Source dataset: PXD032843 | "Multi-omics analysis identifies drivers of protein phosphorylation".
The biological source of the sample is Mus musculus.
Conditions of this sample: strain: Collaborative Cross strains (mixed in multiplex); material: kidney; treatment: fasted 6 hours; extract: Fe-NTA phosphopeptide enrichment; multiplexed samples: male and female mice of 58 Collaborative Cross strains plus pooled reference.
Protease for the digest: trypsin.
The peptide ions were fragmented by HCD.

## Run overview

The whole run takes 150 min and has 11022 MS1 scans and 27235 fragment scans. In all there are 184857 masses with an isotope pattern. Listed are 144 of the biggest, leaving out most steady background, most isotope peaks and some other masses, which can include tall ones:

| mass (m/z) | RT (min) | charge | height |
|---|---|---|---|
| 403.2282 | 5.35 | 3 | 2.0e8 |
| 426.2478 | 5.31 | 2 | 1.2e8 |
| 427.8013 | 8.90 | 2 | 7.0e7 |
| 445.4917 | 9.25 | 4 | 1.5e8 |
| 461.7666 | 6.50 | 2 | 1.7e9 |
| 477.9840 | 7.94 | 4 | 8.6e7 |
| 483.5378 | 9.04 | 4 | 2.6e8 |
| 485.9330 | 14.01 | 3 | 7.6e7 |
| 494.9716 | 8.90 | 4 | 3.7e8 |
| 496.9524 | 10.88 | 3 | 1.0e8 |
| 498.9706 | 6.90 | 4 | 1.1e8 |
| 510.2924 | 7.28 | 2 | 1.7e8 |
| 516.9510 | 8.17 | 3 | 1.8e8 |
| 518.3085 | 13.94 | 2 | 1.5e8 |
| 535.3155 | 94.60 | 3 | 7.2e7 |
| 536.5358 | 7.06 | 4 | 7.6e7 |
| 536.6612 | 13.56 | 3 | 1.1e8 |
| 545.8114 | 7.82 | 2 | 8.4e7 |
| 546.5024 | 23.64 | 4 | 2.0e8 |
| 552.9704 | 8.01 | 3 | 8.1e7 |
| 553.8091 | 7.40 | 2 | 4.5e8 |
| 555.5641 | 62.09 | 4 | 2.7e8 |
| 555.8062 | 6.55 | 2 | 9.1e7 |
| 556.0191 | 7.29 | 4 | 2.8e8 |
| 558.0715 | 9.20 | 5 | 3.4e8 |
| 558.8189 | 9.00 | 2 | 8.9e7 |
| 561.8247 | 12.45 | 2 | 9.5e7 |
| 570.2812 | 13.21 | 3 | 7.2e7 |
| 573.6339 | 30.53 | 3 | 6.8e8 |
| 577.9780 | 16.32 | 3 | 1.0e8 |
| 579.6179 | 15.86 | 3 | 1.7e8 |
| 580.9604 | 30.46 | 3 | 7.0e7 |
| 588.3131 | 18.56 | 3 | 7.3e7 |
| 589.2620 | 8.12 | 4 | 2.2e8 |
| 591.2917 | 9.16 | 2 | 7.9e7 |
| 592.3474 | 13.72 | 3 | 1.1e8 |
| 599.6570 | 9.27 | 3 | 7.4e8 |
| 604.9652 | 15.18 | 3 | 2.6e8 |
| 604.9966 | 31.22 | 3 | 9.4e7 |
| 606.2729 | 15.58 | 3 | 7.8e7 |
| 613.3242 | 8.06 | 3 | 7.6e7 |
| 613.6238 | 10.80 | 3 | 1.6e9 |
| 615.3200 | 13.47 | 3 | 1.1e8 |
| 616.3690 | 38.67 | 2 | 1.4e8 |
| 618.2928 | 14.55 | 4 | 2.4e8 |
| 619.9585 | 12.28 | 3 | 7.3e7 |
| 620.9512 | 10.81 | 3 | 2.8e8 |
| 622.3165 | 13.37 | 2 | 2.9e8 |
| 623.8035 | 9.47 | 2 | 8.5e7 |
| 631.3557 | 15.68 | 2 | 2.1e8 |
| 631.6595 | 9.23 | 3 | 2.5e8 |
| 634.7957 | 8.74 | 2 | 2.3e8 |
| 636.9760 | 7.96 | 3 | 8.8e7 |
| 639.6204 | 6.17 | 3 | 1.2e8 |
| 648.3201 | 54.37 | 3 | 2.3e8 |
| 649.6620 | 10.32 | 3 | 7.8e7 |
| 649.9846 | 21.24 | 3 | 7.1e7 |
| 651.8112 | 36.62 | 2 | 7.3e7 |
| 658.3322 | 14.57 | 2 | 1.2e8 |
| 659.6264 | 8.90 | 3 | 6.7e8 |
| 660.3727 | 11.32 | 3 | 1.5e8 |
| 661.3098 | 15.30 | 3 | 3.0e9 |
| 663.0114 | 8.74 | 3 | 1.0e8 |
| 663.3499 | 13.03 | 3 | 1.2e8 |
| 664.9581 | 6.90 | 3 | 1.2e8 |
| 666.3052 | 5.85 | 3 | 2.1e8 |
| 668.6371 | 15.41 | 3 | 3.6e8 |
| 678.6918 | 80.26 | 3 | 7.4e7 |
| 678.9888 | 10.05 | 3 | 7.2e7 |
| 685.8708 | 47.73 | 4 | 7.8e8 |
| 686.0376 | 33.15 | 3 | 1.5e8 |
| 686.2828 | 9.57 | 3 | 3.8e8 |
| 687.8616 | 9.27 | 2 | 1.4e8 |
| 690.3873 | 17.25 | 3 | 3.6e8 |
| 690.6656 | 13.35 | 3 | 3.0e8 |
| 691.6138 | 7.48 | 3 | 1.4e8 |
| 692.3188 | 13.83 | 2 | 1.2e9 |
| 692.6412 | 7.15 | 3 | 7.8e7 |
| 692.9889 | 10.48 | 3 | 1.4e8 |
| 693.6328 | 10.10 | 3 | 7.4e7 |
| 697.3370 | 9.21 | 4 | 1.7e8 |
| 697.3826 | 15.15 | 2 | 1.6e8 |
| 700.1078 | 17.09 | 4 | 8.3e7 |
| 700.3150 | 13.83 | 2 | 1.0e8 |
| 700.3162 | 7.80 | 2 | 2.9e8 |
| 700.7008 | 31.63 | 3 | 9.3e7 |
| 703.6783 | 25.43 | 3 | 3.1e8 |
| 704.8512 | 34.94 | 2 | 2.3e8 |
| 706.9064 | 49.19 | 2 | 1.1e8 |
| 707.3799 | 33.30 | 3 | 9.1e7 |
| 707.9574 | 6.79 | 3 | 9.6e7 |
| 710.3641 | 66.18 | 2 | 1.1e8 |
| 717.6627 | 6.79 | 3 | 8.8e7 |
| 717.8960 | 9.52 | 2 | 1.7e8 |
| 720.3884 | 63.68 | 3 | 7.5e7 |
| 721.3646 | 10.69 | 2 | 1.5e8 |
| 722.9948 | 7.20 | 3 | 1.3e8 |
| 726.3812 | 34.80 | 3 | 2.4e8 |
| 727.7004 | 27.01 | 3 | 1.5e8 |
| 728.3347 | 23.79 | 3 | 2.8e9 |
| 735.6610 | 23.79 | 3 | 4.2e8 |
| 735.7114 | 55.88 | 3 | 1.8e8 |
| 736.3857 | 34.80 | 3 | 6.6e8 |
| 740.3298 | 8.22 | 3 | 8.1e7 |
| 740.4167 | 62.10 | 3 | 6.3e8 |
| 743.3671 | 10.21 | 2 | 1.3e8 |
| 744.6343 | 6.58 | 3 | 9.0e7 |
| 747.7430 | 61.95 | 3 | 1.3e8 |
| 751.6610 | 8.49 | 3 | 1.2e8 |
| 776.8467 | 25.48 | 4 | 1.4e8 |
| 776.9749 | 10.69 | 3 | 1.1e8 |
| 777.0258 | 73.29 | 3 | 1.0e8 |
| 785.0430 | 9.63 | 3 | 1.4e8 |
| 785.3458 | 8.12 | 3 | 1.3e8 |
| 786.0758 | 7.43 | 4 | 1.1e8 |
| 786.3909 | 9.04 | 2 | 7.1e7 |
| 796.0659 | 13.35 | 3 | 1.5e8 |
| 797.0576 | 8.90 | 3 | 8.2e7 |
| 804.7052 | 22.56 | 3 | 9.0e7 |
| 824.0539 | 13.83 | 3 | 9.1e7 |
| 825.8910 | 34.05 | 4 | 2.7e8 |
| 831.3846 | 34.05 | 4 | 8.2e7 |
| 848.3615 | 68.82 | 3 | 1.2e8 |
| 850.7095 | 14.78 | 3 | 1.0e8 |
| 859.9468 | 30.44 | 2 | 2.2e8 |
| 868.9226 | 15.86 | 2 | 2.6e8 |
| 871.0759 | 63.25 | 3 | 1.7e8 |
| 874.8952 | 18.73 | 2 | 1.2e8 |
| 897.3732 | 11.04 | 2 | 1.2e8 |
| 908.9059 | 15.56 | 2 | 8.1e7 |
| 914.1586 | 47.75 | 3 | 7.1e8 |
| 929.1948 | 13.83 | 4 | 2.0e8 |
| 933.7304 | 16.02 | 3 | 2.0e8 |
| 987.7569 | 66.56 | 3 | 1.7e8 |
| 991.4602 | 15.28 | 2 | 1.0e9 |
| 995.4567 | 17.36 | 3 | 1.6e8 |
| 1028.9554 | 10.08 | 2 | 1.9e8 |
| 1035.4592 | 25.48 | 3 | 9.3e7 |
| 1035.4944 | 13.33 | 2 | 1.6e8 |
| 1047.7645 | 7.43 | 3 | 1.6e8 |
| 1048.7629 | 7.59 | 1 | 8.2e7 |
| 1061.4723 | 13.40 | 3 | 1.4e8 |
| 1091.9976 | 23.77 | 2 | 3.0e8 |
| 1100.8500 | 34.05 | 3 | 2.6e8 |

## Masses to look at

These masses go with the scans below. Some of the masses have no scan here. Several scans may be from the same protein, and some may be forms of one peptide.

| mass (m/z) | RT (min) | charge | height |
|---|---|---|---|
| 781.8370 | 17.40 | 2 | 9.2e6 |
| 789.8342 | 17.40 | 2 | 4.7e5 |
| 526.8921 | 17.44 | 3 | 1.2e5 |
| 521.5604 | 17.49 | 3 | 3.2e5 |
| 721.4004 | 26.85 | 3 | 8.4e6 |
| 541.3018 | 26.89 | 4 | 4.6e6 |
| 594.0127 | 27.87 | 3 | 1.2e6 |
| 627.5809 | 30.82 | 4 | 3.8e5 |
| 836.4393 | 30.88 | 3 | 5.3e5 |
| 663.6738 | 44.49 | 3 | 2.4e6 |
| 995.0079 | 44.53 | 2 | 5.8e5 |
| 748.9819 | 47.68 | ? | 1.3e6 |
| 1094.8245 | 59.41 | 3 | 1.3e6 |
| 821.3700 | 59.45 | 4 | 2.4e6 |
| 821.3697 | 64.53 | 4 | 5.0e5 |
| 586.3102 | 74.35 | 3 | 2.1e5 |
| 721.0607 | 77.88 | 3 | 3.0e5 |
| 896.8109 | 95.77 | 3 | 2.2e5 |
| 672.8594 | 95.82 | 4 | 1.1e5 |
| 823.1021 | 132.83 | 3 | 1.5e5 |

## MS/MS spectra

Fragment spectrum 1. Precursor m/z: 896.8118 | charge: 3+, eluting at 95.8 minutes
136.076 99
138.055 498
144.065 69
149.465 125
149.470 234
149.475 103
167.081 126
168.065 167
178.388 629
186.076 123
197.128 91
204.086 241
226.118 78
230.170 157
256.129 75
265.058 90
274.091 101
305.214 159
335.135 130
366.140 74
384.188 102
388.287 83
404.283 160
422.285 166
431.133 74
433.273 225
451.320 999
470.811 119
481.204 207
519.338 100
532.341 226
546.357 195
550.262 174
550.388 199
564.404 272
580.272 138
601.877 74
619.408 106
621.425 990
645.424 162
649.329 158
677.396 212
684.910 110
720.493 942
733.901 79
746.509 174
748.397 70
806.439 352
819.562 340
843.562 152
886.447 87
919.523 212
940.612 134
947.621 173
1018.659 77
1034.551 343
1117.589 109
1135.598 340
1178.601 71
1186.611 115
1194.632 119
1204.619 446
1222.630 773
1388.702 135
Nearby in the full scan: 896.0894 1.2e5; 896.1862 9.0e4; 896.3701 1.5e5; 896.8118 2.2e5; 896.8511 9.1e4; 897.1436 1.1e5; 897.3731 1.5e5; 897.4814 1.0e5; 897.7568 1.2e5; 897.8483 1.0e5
Peak annotations: y1+ +K[+304.2071] = 451.32; y2+ +L = 564.40; y3+ +G = 621.43; y4+ +V = 720.49; y5+ +V = 819.56; y6+ +Q = 947.62; y7+ +A = 1018.66; y9++ +PS = 601.88; y11++ +PS[+79.9663] = 733.90; b1+ +[+304.2071]-Q = 433.27; b2+ +L = 546.36; b3+ +M = 677.40; b4+ +E = 806.44; b5+ +L = 919.52; b6+ +D = 1034.55; b7+ +T = 1135.60; b8+ +S = 1222.63; y11-H3PO4++ = 684.91; b7-H2O+ = 1117.59; b8-H2O+ = 1204.62; b10-H3PO4+ = 1388.70; a8+ = 1194.63; internal PSA = 256.13; internal PS[+79.9663] = 265.06; internal PSAQ = 384.19; intact tag = 305.21
Ranking: {"[+304.2071]-QLMELDTSPS[+79.9663]PSAQVVGLK[+304.2071]": 0.95}
From: Oxysterol-binding protein-related protein 3 (Osbpl3, Q9DBS9)

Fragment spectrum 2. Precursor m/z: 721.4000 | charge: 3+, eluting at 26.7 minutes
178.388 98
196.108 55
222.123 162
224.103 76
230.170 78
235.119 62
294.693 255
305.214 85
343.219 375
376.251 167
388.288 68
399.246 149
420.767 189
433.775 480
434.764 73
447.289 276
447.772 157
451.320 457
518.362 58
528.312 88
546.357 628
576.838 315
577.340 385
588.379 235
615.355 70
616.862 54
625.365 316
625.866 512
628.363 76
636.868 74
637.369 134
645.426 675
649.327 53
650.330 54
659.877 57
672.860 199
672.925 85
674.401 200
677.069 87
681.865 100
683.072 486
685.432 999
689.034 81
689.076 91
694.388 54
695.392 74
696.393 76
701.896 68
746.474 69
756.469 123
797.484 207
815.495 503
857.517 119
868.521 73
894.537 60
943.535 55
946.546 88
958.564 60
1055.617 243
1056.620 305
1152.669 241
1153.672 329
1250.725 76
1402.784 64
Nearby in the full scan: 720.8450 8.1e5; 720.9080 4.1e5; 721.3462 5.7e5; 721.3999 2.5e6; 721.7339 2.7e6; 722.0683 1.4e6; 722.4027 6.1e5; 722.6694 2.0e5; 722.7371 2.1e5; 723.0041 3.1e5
Peak annotations: y1+ +K[+304.2071] = 451.32; y2+ +H = 588.38; y2++ = 294.69; y3+ +P = 685.43; y3++ = 343.22; y4+ +A = 756.47; y5+ +T = 857.52; y6+ +T = 958.56; y7+ +P = 1055.62; y7++ = 528.31; y8+ +P = 1152.67; y8++ = 576.84; y9++ +P = 625.37; b1+ +[+304.2071]-A = 376.25; b2+ +A = 447.29; b3+ +V = 546.36; b4+ +V = 645.43; b5+ +T = 746.47; y10-H3PO4++ = 659.88; b6-H3PO4+ = 815.50; a3+ = 518.36; internal PH = 235.12; intact tag = 305.21; y8++ 13C = 577.34; y7+ 13C = 1056.62; y8+ 13C = 1153.67
Ranking: {"[+304.2071]-AAVVTS[+79.9663]PPPTTAPHK[+304.2071]": 0.99}
From: Alpha-adducin (Add1, Q9QYC0)

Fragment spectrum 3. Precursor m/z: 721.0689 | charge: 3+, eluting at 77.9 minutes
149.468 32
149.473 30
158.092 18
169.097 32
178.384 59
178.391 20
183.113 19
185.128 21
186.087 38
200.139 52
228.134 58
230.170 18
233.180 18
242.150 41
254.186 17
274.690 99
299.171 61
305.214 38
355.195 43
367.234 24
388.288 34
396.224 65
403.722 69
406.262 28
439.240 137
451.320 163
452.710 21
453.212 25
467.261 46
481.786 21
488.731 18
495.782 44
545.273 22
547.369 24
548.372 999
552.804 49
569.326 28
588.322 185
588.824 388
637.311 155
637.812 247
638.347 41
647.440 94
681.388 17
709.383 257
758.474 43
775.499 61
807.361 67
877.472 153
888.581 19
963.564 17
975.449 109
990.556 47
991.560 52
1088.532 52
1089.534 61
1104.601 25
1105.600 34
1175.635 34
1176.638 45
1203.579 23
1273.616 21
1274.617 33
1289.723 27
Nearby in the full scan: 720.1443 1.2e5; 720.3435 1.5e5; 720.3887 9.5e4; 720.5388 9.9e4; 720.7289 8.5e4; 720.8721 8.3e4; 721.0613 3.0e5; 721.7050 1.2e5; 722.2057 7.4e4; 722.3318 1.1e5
Peak annotations: y1+ +K[+304.2071] = 451.32; y2+ +P = 548.37; y2++ = 274.69; y3+ +V = 647.44; y4+ +Q = 775.50; y5+ +I = 888.58; b1+ +[+304.2071]-T = 406.26; b2+ +Y = 569.33; b4+ +S[+79.9663]A = 807.36; b6+ +PA = 975.45; b7+ +I = 1088.53; b9+ +NA = 1273.62; y4-NH3+ = 758.47; b3-H3PO4+ = 638.35; b4-H3PO4+ = 709.38; b6-H3PO4+ = 877.47; b7-H3PO4+ = 990.56; b8-H3PO4+ = 1104.60; b9-H3PO4+ = 1175.64; internal NA-CO = 158.09; internal AP = 169.10; internal AI = 185.13; internal NA = 186.09; internal IN-CO = 200.14; internal IN = 228.13; internal IQ = 242.15; internal AIN = 299.17; internal PAIN = 396.22; internal PAINA = 467.26; intact tag = 305.21; b7-H3PO4+ 13C = 991.56; b7+ 13C = 1089.53; b8-H3PO4+ 13C = 1105.60; b9-H3PO4+ 13C = 1176.64
Ranking: {"[+304.2071]-TYS[+79.9663]APAINAIQVPK[+304.2071]": 0.99}
From: Oxysterol-binding protein-related protein 3 (Osbpl3, Q9DBS9)

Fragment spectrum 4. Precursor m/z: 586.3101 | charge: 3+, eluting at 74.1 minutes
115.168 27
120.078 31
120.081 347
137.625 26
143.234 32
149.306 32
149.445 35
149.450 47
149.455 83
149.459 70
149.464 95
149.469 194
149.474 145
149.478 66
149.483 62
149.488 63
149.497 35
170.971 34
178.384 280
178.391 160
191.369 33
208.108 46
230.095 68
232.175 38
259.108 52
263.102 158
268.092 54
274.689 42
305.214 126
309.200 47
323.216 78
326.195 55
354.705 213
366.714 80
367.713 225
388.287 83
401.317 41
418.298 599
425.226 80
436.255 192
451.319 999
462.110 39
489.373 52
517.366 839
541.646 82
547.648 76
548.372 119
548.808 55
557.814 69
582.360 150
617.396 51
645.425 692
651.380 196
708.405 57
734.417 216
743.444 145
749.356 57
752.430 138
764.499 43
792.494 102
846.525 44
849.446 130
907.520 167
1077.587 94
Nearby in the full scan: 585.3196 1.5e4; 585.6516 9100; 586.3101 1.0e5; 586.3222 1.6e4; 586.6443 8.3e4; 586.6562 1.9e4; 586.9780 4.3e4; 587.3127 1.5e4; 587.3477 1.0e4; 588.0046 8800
Peak annotations: y1+ +K[+304.2071] = 451.32; y2+ +M = 582.36; y3+ +S[+79.9663] = 749.36; b1+ +[+304.2071]-L = 418.30; b2+ +V = 517.37; b3+ +Q = 645.43; b4+ +F = 792.49; b5+ +D = 907.52; y3-H3PO4+ = 651.38; y3-H3PO4++ = 326.20; y4-H3PO4+ = 752.43; b7-H3PO4+ = 1077.59; a2+ = 489.37; a4+ = 764.50; internal FD = 263.10; Imm-F = 120.08; intact tag = 305.21
Ranking: {"[+304.2071]-LVQFDTS[+79.9663]MK[+304.2071]": 0.95}
From: Mitochondrial amidoxime reducing component 2 (Mtarc2, Q922Q1)

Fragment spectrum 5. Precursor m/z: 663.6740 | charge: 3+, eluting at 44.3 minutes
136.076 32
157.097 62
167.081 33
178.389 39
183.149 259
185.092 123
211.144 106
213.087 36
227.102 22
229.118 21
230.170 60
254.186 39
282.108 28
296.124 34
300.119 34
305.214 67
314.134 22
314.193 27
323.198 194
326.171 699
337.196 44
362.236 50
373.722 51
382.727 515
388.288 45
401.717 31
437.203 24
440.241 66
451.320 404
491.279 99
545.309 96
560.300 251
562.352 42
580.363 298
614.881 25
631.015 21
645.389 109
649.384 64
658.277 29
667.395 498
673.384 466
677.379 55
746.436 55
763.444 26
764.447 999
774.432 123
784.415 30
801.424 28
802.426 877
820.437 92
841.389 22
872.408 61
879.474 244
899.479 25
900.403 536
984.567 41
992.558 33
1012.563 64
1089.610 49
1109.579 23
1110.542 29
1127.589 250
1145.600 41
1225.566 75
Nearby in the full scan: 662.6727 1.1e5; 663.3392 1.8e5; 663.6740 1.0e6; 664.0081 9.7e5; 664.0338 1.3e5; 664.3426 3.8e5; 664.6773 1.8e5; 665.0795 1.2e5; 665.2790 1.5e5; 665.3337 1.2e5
Peak annotations: y1+ +K[+304.2071] = 451.32; y2+ +E = 580.36; y3+ +S = 667.40; y4+ +P = 764.45; y4++ = 382.73; y5+ +D = 879.47; y5++ = 440.24; y6+ +L = 992.56; y7+ +P = 1089.61; y7++ = 545.31; b1+ +[+304.2071]-G = 362.24; b2+ +E = 491.28; b3+ +S[+79.9663] = 658.28; b5+ +IE = 900.40; b7+ +PL = 1110.54; b8+ +D = 1225.57; y2-H2O+ = 562.35; y3-H2O+ = 649.38; y4-H2O+ = 746.44; y4-H2O++ = 373.72; b3-H3PO4+ = 560.30; b4-H3PO4+ = 673.38; b5-H3PO4+ = 802.43; b6-H3PO4+ = 899.48; b7-H3PO4+ = 1012.56; b8-H3PO4+ = 1127.59; a5+ = 872.41; parent-H3PO4+++ = 631.02; internal PS-CO = 157.10; internal PS-H2O = 167.08; internal PL-CO = 183.15; internal PS = 185.09; internal PL = 211.14; internal DP = 213.09; internal EP = 227.10; internal LD = 229.12; internal DPS-H2O = 282.11; internal PSE-H2O = 296.12; internal DPS = 300.12; internal PSE = 314.13; internal PLD = 326.17; intact tag = 305.21
Ranking: {"[+304.2071]-GES[+79.9663]IEPLDPSEK[+304.2071]": 0.99}
From: Receptor tyrosine-protein kinase erbB-3 (Erbb3, Q61526)

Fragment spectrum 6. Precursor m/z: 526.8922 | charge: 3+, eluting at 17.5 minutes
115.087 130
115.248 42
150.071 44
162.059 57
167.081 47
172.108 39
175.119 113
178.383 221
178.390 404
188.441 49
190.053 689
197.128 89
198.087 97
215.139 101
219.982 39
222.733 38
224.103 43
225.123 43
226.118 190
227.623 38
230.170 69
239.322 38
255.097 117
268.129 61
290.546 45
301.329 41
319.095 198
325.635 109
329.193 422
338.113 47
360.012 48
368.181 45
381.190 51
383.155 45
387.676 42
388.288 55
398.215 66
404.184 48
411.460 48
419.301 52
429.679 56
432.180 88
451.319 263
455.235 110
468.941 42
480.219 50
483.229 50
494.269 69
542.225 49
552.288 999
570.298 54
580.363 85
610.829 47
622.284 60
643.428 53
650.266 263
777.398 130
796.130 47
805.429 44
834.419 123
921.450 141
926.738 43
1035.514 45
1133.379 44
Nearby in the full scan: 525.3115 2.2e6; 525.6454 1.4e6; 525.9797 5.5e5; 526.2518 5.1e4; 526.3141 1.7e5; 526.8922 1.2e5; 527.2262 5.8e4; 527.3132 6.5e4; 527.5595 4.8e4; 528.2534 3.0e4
Peak annotations: y1+ +R = 175.12; y3+ +PG = 329.19; y6+ +PGS[+79.9663] = 650.27; y6++ = 325.64; b1+ +[+42.0106]-M[+15.9949] = 190.05; b2+ +E = 319.10; b3+ +I = 432.18; y4-H3PO4+ = 398.22; y5-H3PO4+ = 455.24; y6-H3PO4+ = 552.29; y8-H3PO4+ = 777.40; y8-NH3++ = 429.68; y9-H3PO4+ = 834.42; y10-H3PO4+ = 921.45; b2-CH4SO+ = 255.10; b3-CH4SO+ = 368.18; b4-H2O+ = 542.23; a1+ = 162.06; a3+ = 404.18; internal PQ = 226.12
Ranking: {"[+42.0106]-M[+15.9949]EIQSGPQPGS[+79.9663]PGR": 0.99}
From: Tubulin--tyrosine ligase-like protein 12 (Ttll12, Q3UDE2)

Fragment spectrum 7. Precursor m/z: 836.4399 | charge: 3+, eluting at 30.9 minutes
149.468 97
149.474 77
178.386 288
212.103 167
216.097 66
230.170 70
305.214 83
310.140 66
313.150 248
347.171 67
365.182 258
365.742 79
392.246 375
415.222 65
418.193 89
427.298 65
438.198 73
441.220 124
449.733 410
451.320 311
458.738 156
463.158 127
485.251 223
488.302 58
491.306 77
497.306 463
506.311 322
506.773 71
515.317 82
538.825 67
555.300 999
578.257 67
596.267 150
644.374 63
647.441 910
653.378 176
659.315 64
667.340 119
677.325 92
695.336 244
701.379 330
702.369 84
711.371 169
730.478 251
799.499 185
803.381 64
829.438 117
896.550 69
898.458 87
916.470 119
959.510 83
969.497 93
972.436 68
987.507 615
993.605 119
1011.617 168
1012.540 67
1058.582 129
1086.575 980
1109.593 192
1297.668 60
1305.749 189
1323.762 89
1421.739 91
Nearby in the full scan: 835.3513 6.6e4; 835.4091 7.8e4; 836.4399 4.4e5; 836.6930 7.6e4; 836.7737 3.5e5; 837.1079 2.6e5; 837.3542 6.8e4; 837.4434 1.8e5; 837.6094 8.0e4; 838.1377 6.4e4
Peak annotations: y1+ +K[+304.2071] = 451.32; y3+ +PV = 647.44; y6+ +PST[+79.9663] = 1012.54; y6++ = 506.77; y7+ +P = 1109.59; y7++ = 555.30; y10+ +PNT = 1421.74; y10++ = 711.37; b1+ +[+304.2071]-S = 392.25; b4+ +PPD = 701.38; b5+ +Q = 829.44; b6+ +S = 916.47; b7+ +A = 987.51; b8+ +V = 1086.58; b10+ +PN = 1297.67; y4-H3PO4+ = 730.48; y4-H3PO4++ = 365.74; y5-NH3++ = 449.73; y7-H3PO4+ = 1011.62; y7-H3PO4++ = 506.31; y10-H3PO4+ = 1323.76; y10-H2O++ = 702.37; b6-H2O+ = 898.46; b7-H2O+ = 969.50; a7+ = 959.51; a8+ = 1058.58; internal PN = 212.10; internal QS = 216.10; internal PPD = 310.14; internal PNT = 313.15; internal PPDQ = 438.20; internal PPST[+79.9663] = 463.16; internal PPDQSA = 596.27; intact tag = 305.21
Ranking: {"[+304.2071]-SPPDQSAVPNTPPST[+79.9663]PVK[+304.2071]": 0.98}
From: Alpha-adducin (Add1, Q9QYC0)

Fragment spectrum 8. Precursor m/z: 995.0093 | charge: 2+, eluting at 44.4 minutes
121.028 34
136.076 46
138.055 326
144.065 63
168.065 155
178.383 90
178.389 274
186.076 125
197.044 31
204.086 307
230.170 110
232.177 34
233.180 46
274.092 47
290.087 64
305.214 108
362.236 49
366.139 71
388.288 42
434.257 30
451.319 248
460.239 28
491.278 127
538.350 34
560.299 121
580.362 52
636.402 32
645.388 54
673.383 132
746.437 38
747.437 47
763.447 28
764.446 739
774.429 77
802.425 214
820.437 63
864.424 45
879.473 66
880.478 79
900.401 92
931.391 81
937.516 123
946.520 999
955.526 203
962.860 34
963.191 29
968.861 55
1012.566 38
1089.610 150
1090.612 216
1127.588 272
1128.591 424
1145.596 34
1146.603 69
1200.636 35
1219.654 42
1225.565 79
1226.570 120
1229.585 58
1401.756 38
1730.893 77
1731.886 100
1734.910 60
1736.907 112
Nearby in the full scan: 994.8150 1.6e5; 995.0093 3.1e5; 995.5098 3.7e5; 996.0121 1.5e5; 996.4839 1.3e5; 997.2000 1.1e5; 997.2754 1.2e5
Same neutral mass as scan 5, at another charge and at about the same time. Recurring here: that scan's b2+, b5+, b8+, y1+, y2+, y4+, y5+ and y7+.
Peak annotations: y1+ +K[+304.2071] = 451.32; y2+ +E = 580.36; y4+ +PS = 764.45; y5+ +D = 879.47; y7+ +PL = 1089.61; b1+ +[+304.2071]-G = 362.24; b2+ +E = 491.28; b5+ +S[+79.9663]IE = 900.40; b8+ +PLD = 1225.57; y4-H2O+ = 746.44; y8-H2O+ = 1200.64; b3-H3PO4+ = 560.30; b4-H3PO4+ = 673.38; b5-H3PO4+ = 802.43; b7-H3PO4+ = 1012.57; b8-H3PO4+ = 1127.59; intact tag = 305.21
Ranking: {"[+304.2071]-GES[+79.9663]IEPLDPSEK[+304.2071]": 0.99}
From: Receptor tyrosine-protein kinase erbB-3 (Erbb3, Q61526)

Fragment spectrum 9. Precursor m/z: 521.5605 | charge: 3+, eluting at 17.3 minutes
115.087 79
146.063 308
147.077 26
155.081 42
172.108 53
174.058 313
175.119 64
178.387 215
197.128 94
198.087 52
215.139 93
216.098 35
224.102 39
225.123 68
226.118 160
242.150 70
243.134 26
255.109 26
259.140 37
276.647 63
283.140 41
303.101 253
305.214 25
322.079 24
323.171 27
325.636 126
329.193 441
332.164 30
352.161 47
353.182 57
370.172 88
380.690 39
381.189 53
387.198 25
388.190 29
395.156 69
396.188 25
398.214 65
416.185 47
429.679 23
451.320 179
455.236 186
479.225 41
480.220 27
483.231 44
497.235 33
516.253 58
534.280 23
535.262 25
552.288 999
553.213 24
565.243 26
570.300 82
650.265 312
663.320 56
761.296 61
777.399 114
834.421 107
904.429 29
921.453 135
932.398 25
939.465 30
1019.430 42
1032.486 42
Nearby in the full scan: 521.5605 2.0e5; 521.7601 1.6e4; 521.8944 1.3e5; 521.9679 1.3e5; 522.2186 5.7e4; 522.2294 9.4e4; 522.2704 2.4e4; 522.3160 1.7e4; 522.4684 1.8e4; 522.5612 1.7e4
Compared with scan 6, the neutral mass is about 16.00 Da lighter. The peaks in common include scan 6's y1+, y3+, y6+ and y6++. Moved by the same mass: that scan's b1+ to 174.06, b2+ to 303.10, b3+ to 416.19.
Peak annotations: y1+ +R = 175.12; y3+ +PG = 329.19; y5+ +GS[+79.9663] = 553.21; y6+ +P = 650.27; y6++ = 325.64; y9+ +GPQ = 932.40; y10+ +S = 1019.43; b1+ +[+42.0106]-M = 174.06; b2+ +E = 303.10; b3+ +I = 416.19; y4-H3PO4+ = 398.21; y5-H3PO4+ = 455.24; y6-H3PO4+ = 552.29; y6-H3PO4++ = 276.65; y7-NH3+ = 761.30; y8-H3PO4+ = 777.40; y8-NH3++ = 429.68; y9-H3PO4+ = 834.42; y10-H3PO4+ = 921.45; y11-H2O++ = 565.24; a1+ = 146.06; a3+ = 388.19; internal GP = 155.08; internal QS-H2O = 198.09; internal EI-CO = 215.14; internal QS = 216.10; internal EI-H2O = 225.12; internal PQ = 226.12; internal IQ = 242.15; internal EI = 243.13; internal GPQ = 283.14; internal PGS[+79.9663] = 322.08; internal PQP = 323.17; internal QSGP = 370.17
Ranking: {"[+42.0106]-MEIQSGPQPGS[+79.9663]PGR": 0.99}
From: Tubulin--tyrosine ligase-like protein 12 (Ttll12, Q3UDE2)

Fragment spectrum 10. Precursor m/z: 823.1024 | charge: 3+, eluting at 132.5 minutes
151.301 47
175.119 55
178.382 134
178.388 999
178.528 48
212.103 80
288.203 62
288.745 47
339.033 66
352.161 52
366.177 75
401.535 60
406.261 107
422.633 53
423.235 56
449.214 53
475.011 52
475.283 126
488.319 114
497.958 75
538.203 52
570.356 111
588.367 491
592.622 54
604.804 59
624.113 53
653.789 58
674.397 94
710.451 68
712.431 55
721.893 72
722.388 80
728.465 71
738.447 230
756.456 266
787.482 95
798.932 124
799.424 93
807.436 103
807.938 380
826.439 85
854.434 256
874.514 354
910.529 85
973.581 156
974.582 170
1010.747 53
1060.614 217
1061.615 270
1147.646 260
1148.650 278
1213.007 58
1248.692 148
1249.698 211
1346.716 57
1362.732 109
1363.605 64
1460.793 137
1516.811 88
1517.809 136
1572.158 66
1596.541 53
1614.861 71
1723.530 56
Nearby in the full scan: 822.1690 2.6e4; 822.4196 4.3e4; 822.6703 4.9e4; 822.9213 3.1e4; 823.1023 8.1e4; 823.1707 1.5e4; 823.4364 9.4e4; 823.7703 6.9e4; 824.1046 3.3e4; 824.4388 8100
Peak annotations: y1+ +R = 175.12; y2+ +L = 288.20; y4+ +SI = 488.32; y5+ +W = 674.40; y6+ +L = 787.48; y7+ +S = 874.51; y8+ +V = 973.58; y9+ +S = 1060.61; y10+ +S = 1147.65; y11+ +T = 1248.69; y12+ +N = 1362.73; y14+ +GP = 1516.81; y15++ +P = 807.44; b1+ +[+304.2071]-T = 406.26; b5+ = 854.43; b2-H3PO4+ = 475.28; b3-H3PO4+ = 588.37; b5-H3PO4+ = 756.46; b7-H3PO4+ = 910.53; a5+ = 826.44; internal PN = 212.10; internal PGPN = 366.18; y8+ 13C = 974.58; y9+ 13C = 1061.62; y10+ 13C = 1148.65; y11+ 13C = 1249.70; y14+ 13C = 1517.81
Ranking: {"[+304.2071]-TS[+79.9663]LPAPGPNTSSVSLWSILR": 0.98}
From: Oxysterol-binding protein-related protein 3 (Osbpl3, Q9DBS9)

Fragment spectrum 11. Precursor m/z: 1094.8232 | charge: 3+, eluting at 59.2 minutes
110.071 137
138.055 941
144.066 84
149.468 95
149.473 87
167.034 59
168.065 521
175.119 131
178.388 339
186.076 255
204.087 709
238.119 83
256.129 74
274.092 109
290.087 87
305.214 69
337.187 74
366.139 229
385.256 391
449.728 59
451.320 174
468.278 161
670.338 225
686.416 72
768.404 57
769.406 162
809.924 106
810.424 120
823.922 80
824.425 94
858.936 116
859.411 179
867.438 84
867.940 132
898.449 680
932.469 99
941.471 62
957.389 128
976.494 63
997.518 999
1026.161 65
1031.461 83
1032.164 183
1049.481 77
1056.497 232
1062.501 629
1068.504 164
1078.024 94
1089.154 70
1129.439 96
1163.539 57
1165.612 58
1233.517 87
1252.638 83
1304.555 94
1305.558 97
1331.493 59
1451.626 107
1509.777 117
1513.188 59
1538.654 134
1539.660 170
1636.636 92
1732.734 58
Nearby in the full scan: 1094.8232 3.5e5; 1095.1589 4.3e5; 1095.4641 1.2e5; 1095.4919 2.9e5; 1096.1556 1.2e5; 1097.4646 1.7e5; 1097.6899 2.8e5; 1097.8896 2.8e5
Peak annotations: y1+ +R = 175.12; y3+ +PL = 385.26; y8+ = 957.39; y10+ +GD = 1129.44; y12+ +SD = 1331.49; y15+ +SFA = 1636.64; b1+ +[+304.2071]-Y = 468.28; b3+ +SD = 670.34; b4+ +V = 769.41; b5+ +E = 898.45; b6+ +V = 997.52; b8+ +PA = 1165.61; b9+ +S = 1252.64; b12+ +VTG = 1509.78; b13++ +H = 823.92; b14++ +S = 867.44; b16++ +FA = 976.49; b20++ = 1163.54; y8-H3PO4+ = 859.41; y10-H3PO4+ = 1031.46; y12-H3PO4+ = 1233.52; y13-H3PO4+ = 1304.56; y14-H3PO4+ = 1451.63; y15-H3PO4+ = 1538.65; y17-H3PO4+ = 1732.73; parent-NH3+++ = 1089.15; internal PAS-H2O = 238.12; internal PAS = 256.13; Imm-H = 110.07; intact tag = 305.21; b13++ 13C = 824.43; b14++ 13C = 867.94; y13-H3PO4+ 13C = 1305.56; y15-H3PO4+ 13C = 1539.66
Ranking: {"[+304.2071]-YSDVEVPASVTGHSFASDGDSGTC[+57.0215]S[+79.9663]PLR": 0.85, "[+304.2071]-YSDVEVPASVTGHSFASDGDSGT[+79.9663]C[+57.0215]SPLR": 0.05, "[+304.2071]-YSDVEVPASVTGHSFASDGDS[+79.9663]GTC[+57.0215]SPLR": 0.05}
From: Alpha-adducin (Add1, Q9QYC0)

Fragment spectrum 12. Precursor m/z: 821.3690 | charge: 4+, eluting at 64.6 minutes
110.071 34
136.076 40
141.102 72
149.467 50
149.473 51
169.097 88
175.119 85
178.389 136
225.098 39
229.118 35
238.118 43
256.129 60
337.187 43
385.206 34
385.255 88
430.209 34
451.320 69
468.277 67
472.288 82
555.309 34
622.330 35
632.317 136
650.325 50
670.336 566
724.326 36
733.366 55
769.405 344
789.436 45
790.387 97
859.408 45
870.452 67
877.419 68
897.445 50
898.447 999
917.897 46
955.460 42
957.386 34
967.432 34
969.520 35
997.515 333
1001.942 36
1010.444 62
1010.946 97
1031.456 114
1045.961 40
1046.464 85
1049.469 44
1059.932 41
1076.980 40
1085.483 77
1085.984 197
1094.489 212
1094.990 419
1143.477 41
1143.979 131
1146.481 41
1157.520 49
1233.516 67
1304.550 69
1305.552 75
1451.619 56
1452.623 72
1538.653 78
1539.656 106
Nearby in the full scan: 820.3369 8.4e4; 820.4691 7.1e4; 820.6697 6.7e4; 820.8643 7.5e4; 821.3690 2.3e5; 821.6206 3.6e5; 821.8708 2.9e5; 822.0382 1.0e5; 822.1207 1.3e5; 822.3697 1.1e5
The same neutral mass as scan 11, at another charge, but 5 min later. A modification may sit on another residue here, which would move the fragments between the two sites. Shared peaks include scan 11's b1+, b3+, b4+, b5+, b6+, y1+, y3+ and y8+.
Peak annotations: y1+ +R = 175.12; y3+ +PL = 385.26; y4+ +S = 472.29; y5+ +C[+57.0215] = 632.32; y6+ +T = 733.37; y7+ +G = 790.39; y8+ +S[+79.9663] = 957.39; y22++ = 1143.48; b1+ +[+304.2071]-Y = 468.28; b2+ +S = 555.31; b3+ +D = 670.34; b4+ +V = 769.41; b5+ +E = 898.45; b6+ +V = 997.52; y8-H3PO4+ = 859.41; y8-H3PO4++ = 430.21; y10-H3PO4+ = 1031.46; y11-H3PO4+ = 1146.48; y12-H3PO4+ = 1233.52; y13-H3PO4+ = 1304.55; y14-H3PO4+ = 1451.62; y15-H3PO4+ = 1538.65; y20-H3PO4++ = 1010.44; y21-H3PO4++ = 1045.96; y22-H3PO4++ = 1094.49; a5+ = 870.45; a6+ = 969.52; internal PA-CO = 141.10; internal PA = 169.10; internal HS = 225.10; internal VE = 229.12; internal PAS-H2O = 238.12; internal PAS = 256.13; Imm-H = 110.07; Imm-Y = 136.08; y20-H3PO4++ 13C = 1010.95; y21-H3PO4++ 13C = 1046.46; y22-H3PO4++ 13C = 1094.99; y13-H3PO4+ 13C = 1305.55; y14-H3PO4+ 13C = 1452.62; y15-H3PO4+ 13C = 1539.66
Ranking: {"[+304.2071]-YSDVEVPASVTGHSFASDGDS[+79.9663]GTC[+57.0215]SPLR": 0.85, "[+304.2071]-YSDVEVPASVTGHSFAS[+79.9663]DGDSGTC[+57.0215]SPLR": 0.10}
From: Alpha-adducin (Add1, Q9QYC0)

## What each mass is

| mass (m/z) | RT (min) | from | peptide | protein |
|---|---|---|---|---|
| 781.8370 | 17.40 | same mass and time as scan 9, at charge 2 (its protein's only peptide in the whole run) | [+42.0106]-MEIQSGPQPGS[+79.9663]PGR | Ttll12 (rests on one peptide) |
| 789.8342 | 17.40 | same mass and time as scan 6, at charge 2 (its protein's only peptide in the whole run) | [+42.0106]-M[+15.9949]EIQSGPQPGS[+79.9663]PGR | Ttll12 (rests on one peptide) |
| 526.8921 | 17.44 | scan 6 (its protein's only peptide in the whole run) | [+42.0106]-M[+15.9949]EIQSGPQPGS[+79.9663]PGR | Ttll12 (rests on one peptide) |
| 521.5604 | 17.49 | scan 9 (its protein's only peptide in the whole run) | [+42.0106]-MEIQSGPQPGS[+79.9663]PGR | Ttll12 (rests on one peptide) |
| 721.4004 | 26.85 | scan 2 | [+304.2071]-AAVVTS[+79.9663]PPPTTAPHK[+304.2071] | Add1 |
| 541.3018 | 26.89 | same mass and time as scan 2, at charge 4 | [+304.2071]-AAVVTS[+79.9663]PPPTTAPHK[+304.2071] | Add1 |
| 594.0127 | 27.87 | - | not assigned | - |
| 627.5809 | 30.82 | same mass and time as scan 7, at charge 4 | [+304.2071]-SPPDQSAVPNTPPST[+79.9663]PVK[+304.2071] | Add1 |
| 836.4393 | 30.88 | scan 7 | [+304.2071]-SPPDQSAVPNTPPST[+79.9663]PVK[+304.2071] | Add1 |
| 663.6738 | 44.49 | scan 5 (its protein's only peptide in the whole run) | [+304.2071]-GES[+79.9663]IEPLDPSEK[+304.2071] | Erbb3 (rests on one peptide) |
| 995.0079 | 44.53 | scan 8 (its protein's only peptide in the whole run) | [+304.2071]-GES[+79.9663]IEPLDPSEK[+304.2071] | Erbb3 (rests on one peptide) |
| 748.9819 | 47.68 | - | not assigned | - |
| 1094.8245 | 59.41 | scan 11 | [+304.2071]-YSDVEVPASVTGHSFASDGDSGTC[+57.0215]S[+79.9663]PLR (site uncertain) | Add1 |
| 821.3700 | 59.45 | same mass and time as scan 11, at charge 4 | [+304.2071]-YSDVEVPASVTGHSFASDGDSGTC[+57.0215]S[+79.9663]PLR (site uncertain) | Add1 |
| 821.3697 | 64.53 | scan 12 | [+304.2071]-YSDVEVPASVTGHSFASDGDS[+79.9663]GTC[+57.0215]SPLR (site uncertain) | Add1 |
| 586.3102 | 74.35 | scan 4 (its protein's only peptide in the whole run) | [+304.2071]-LVQFDTS[+79.9663]MK[+304.2071] | Mtarc2 (rests on one peptide) |
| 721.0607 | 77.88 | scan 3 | [+304.2071]-TYS[+79.9663]APAINAIQVPK[+304.2071] | Osbpl3 |
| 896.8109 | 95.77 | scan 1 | [+304.2071]-QLMELDTSPS[+79.9663]PSAQVVGLK[+304.2071] | Osbpl3 |
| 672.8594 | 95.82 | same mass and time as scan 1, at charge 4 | [+304.2071]-QLMELDTSPS[+79.9663]PSAQVVGLK[+304.2071] | Osbpl3 |
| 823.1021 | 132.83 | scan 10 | [+304.2071]-TS[+79.9663]LPAPGPNTSSVSLWSILR | Osbpl3 |

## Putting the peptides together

- Scans 1, 3 and 10: 3 peptides of Oxysterol-binding protein-related protein 3 (Osbpl3, Q9DBS9). These scans cover residues 248-261, 331-349 and 482-501 of its 855 residues.
- Scans 2, 7, 11 and 12: 3 peptides of Alpha-adducin (Add1, Q9QYC0). These scans cover residues 7-21, 407-434 and 600-617 of its 735 residues.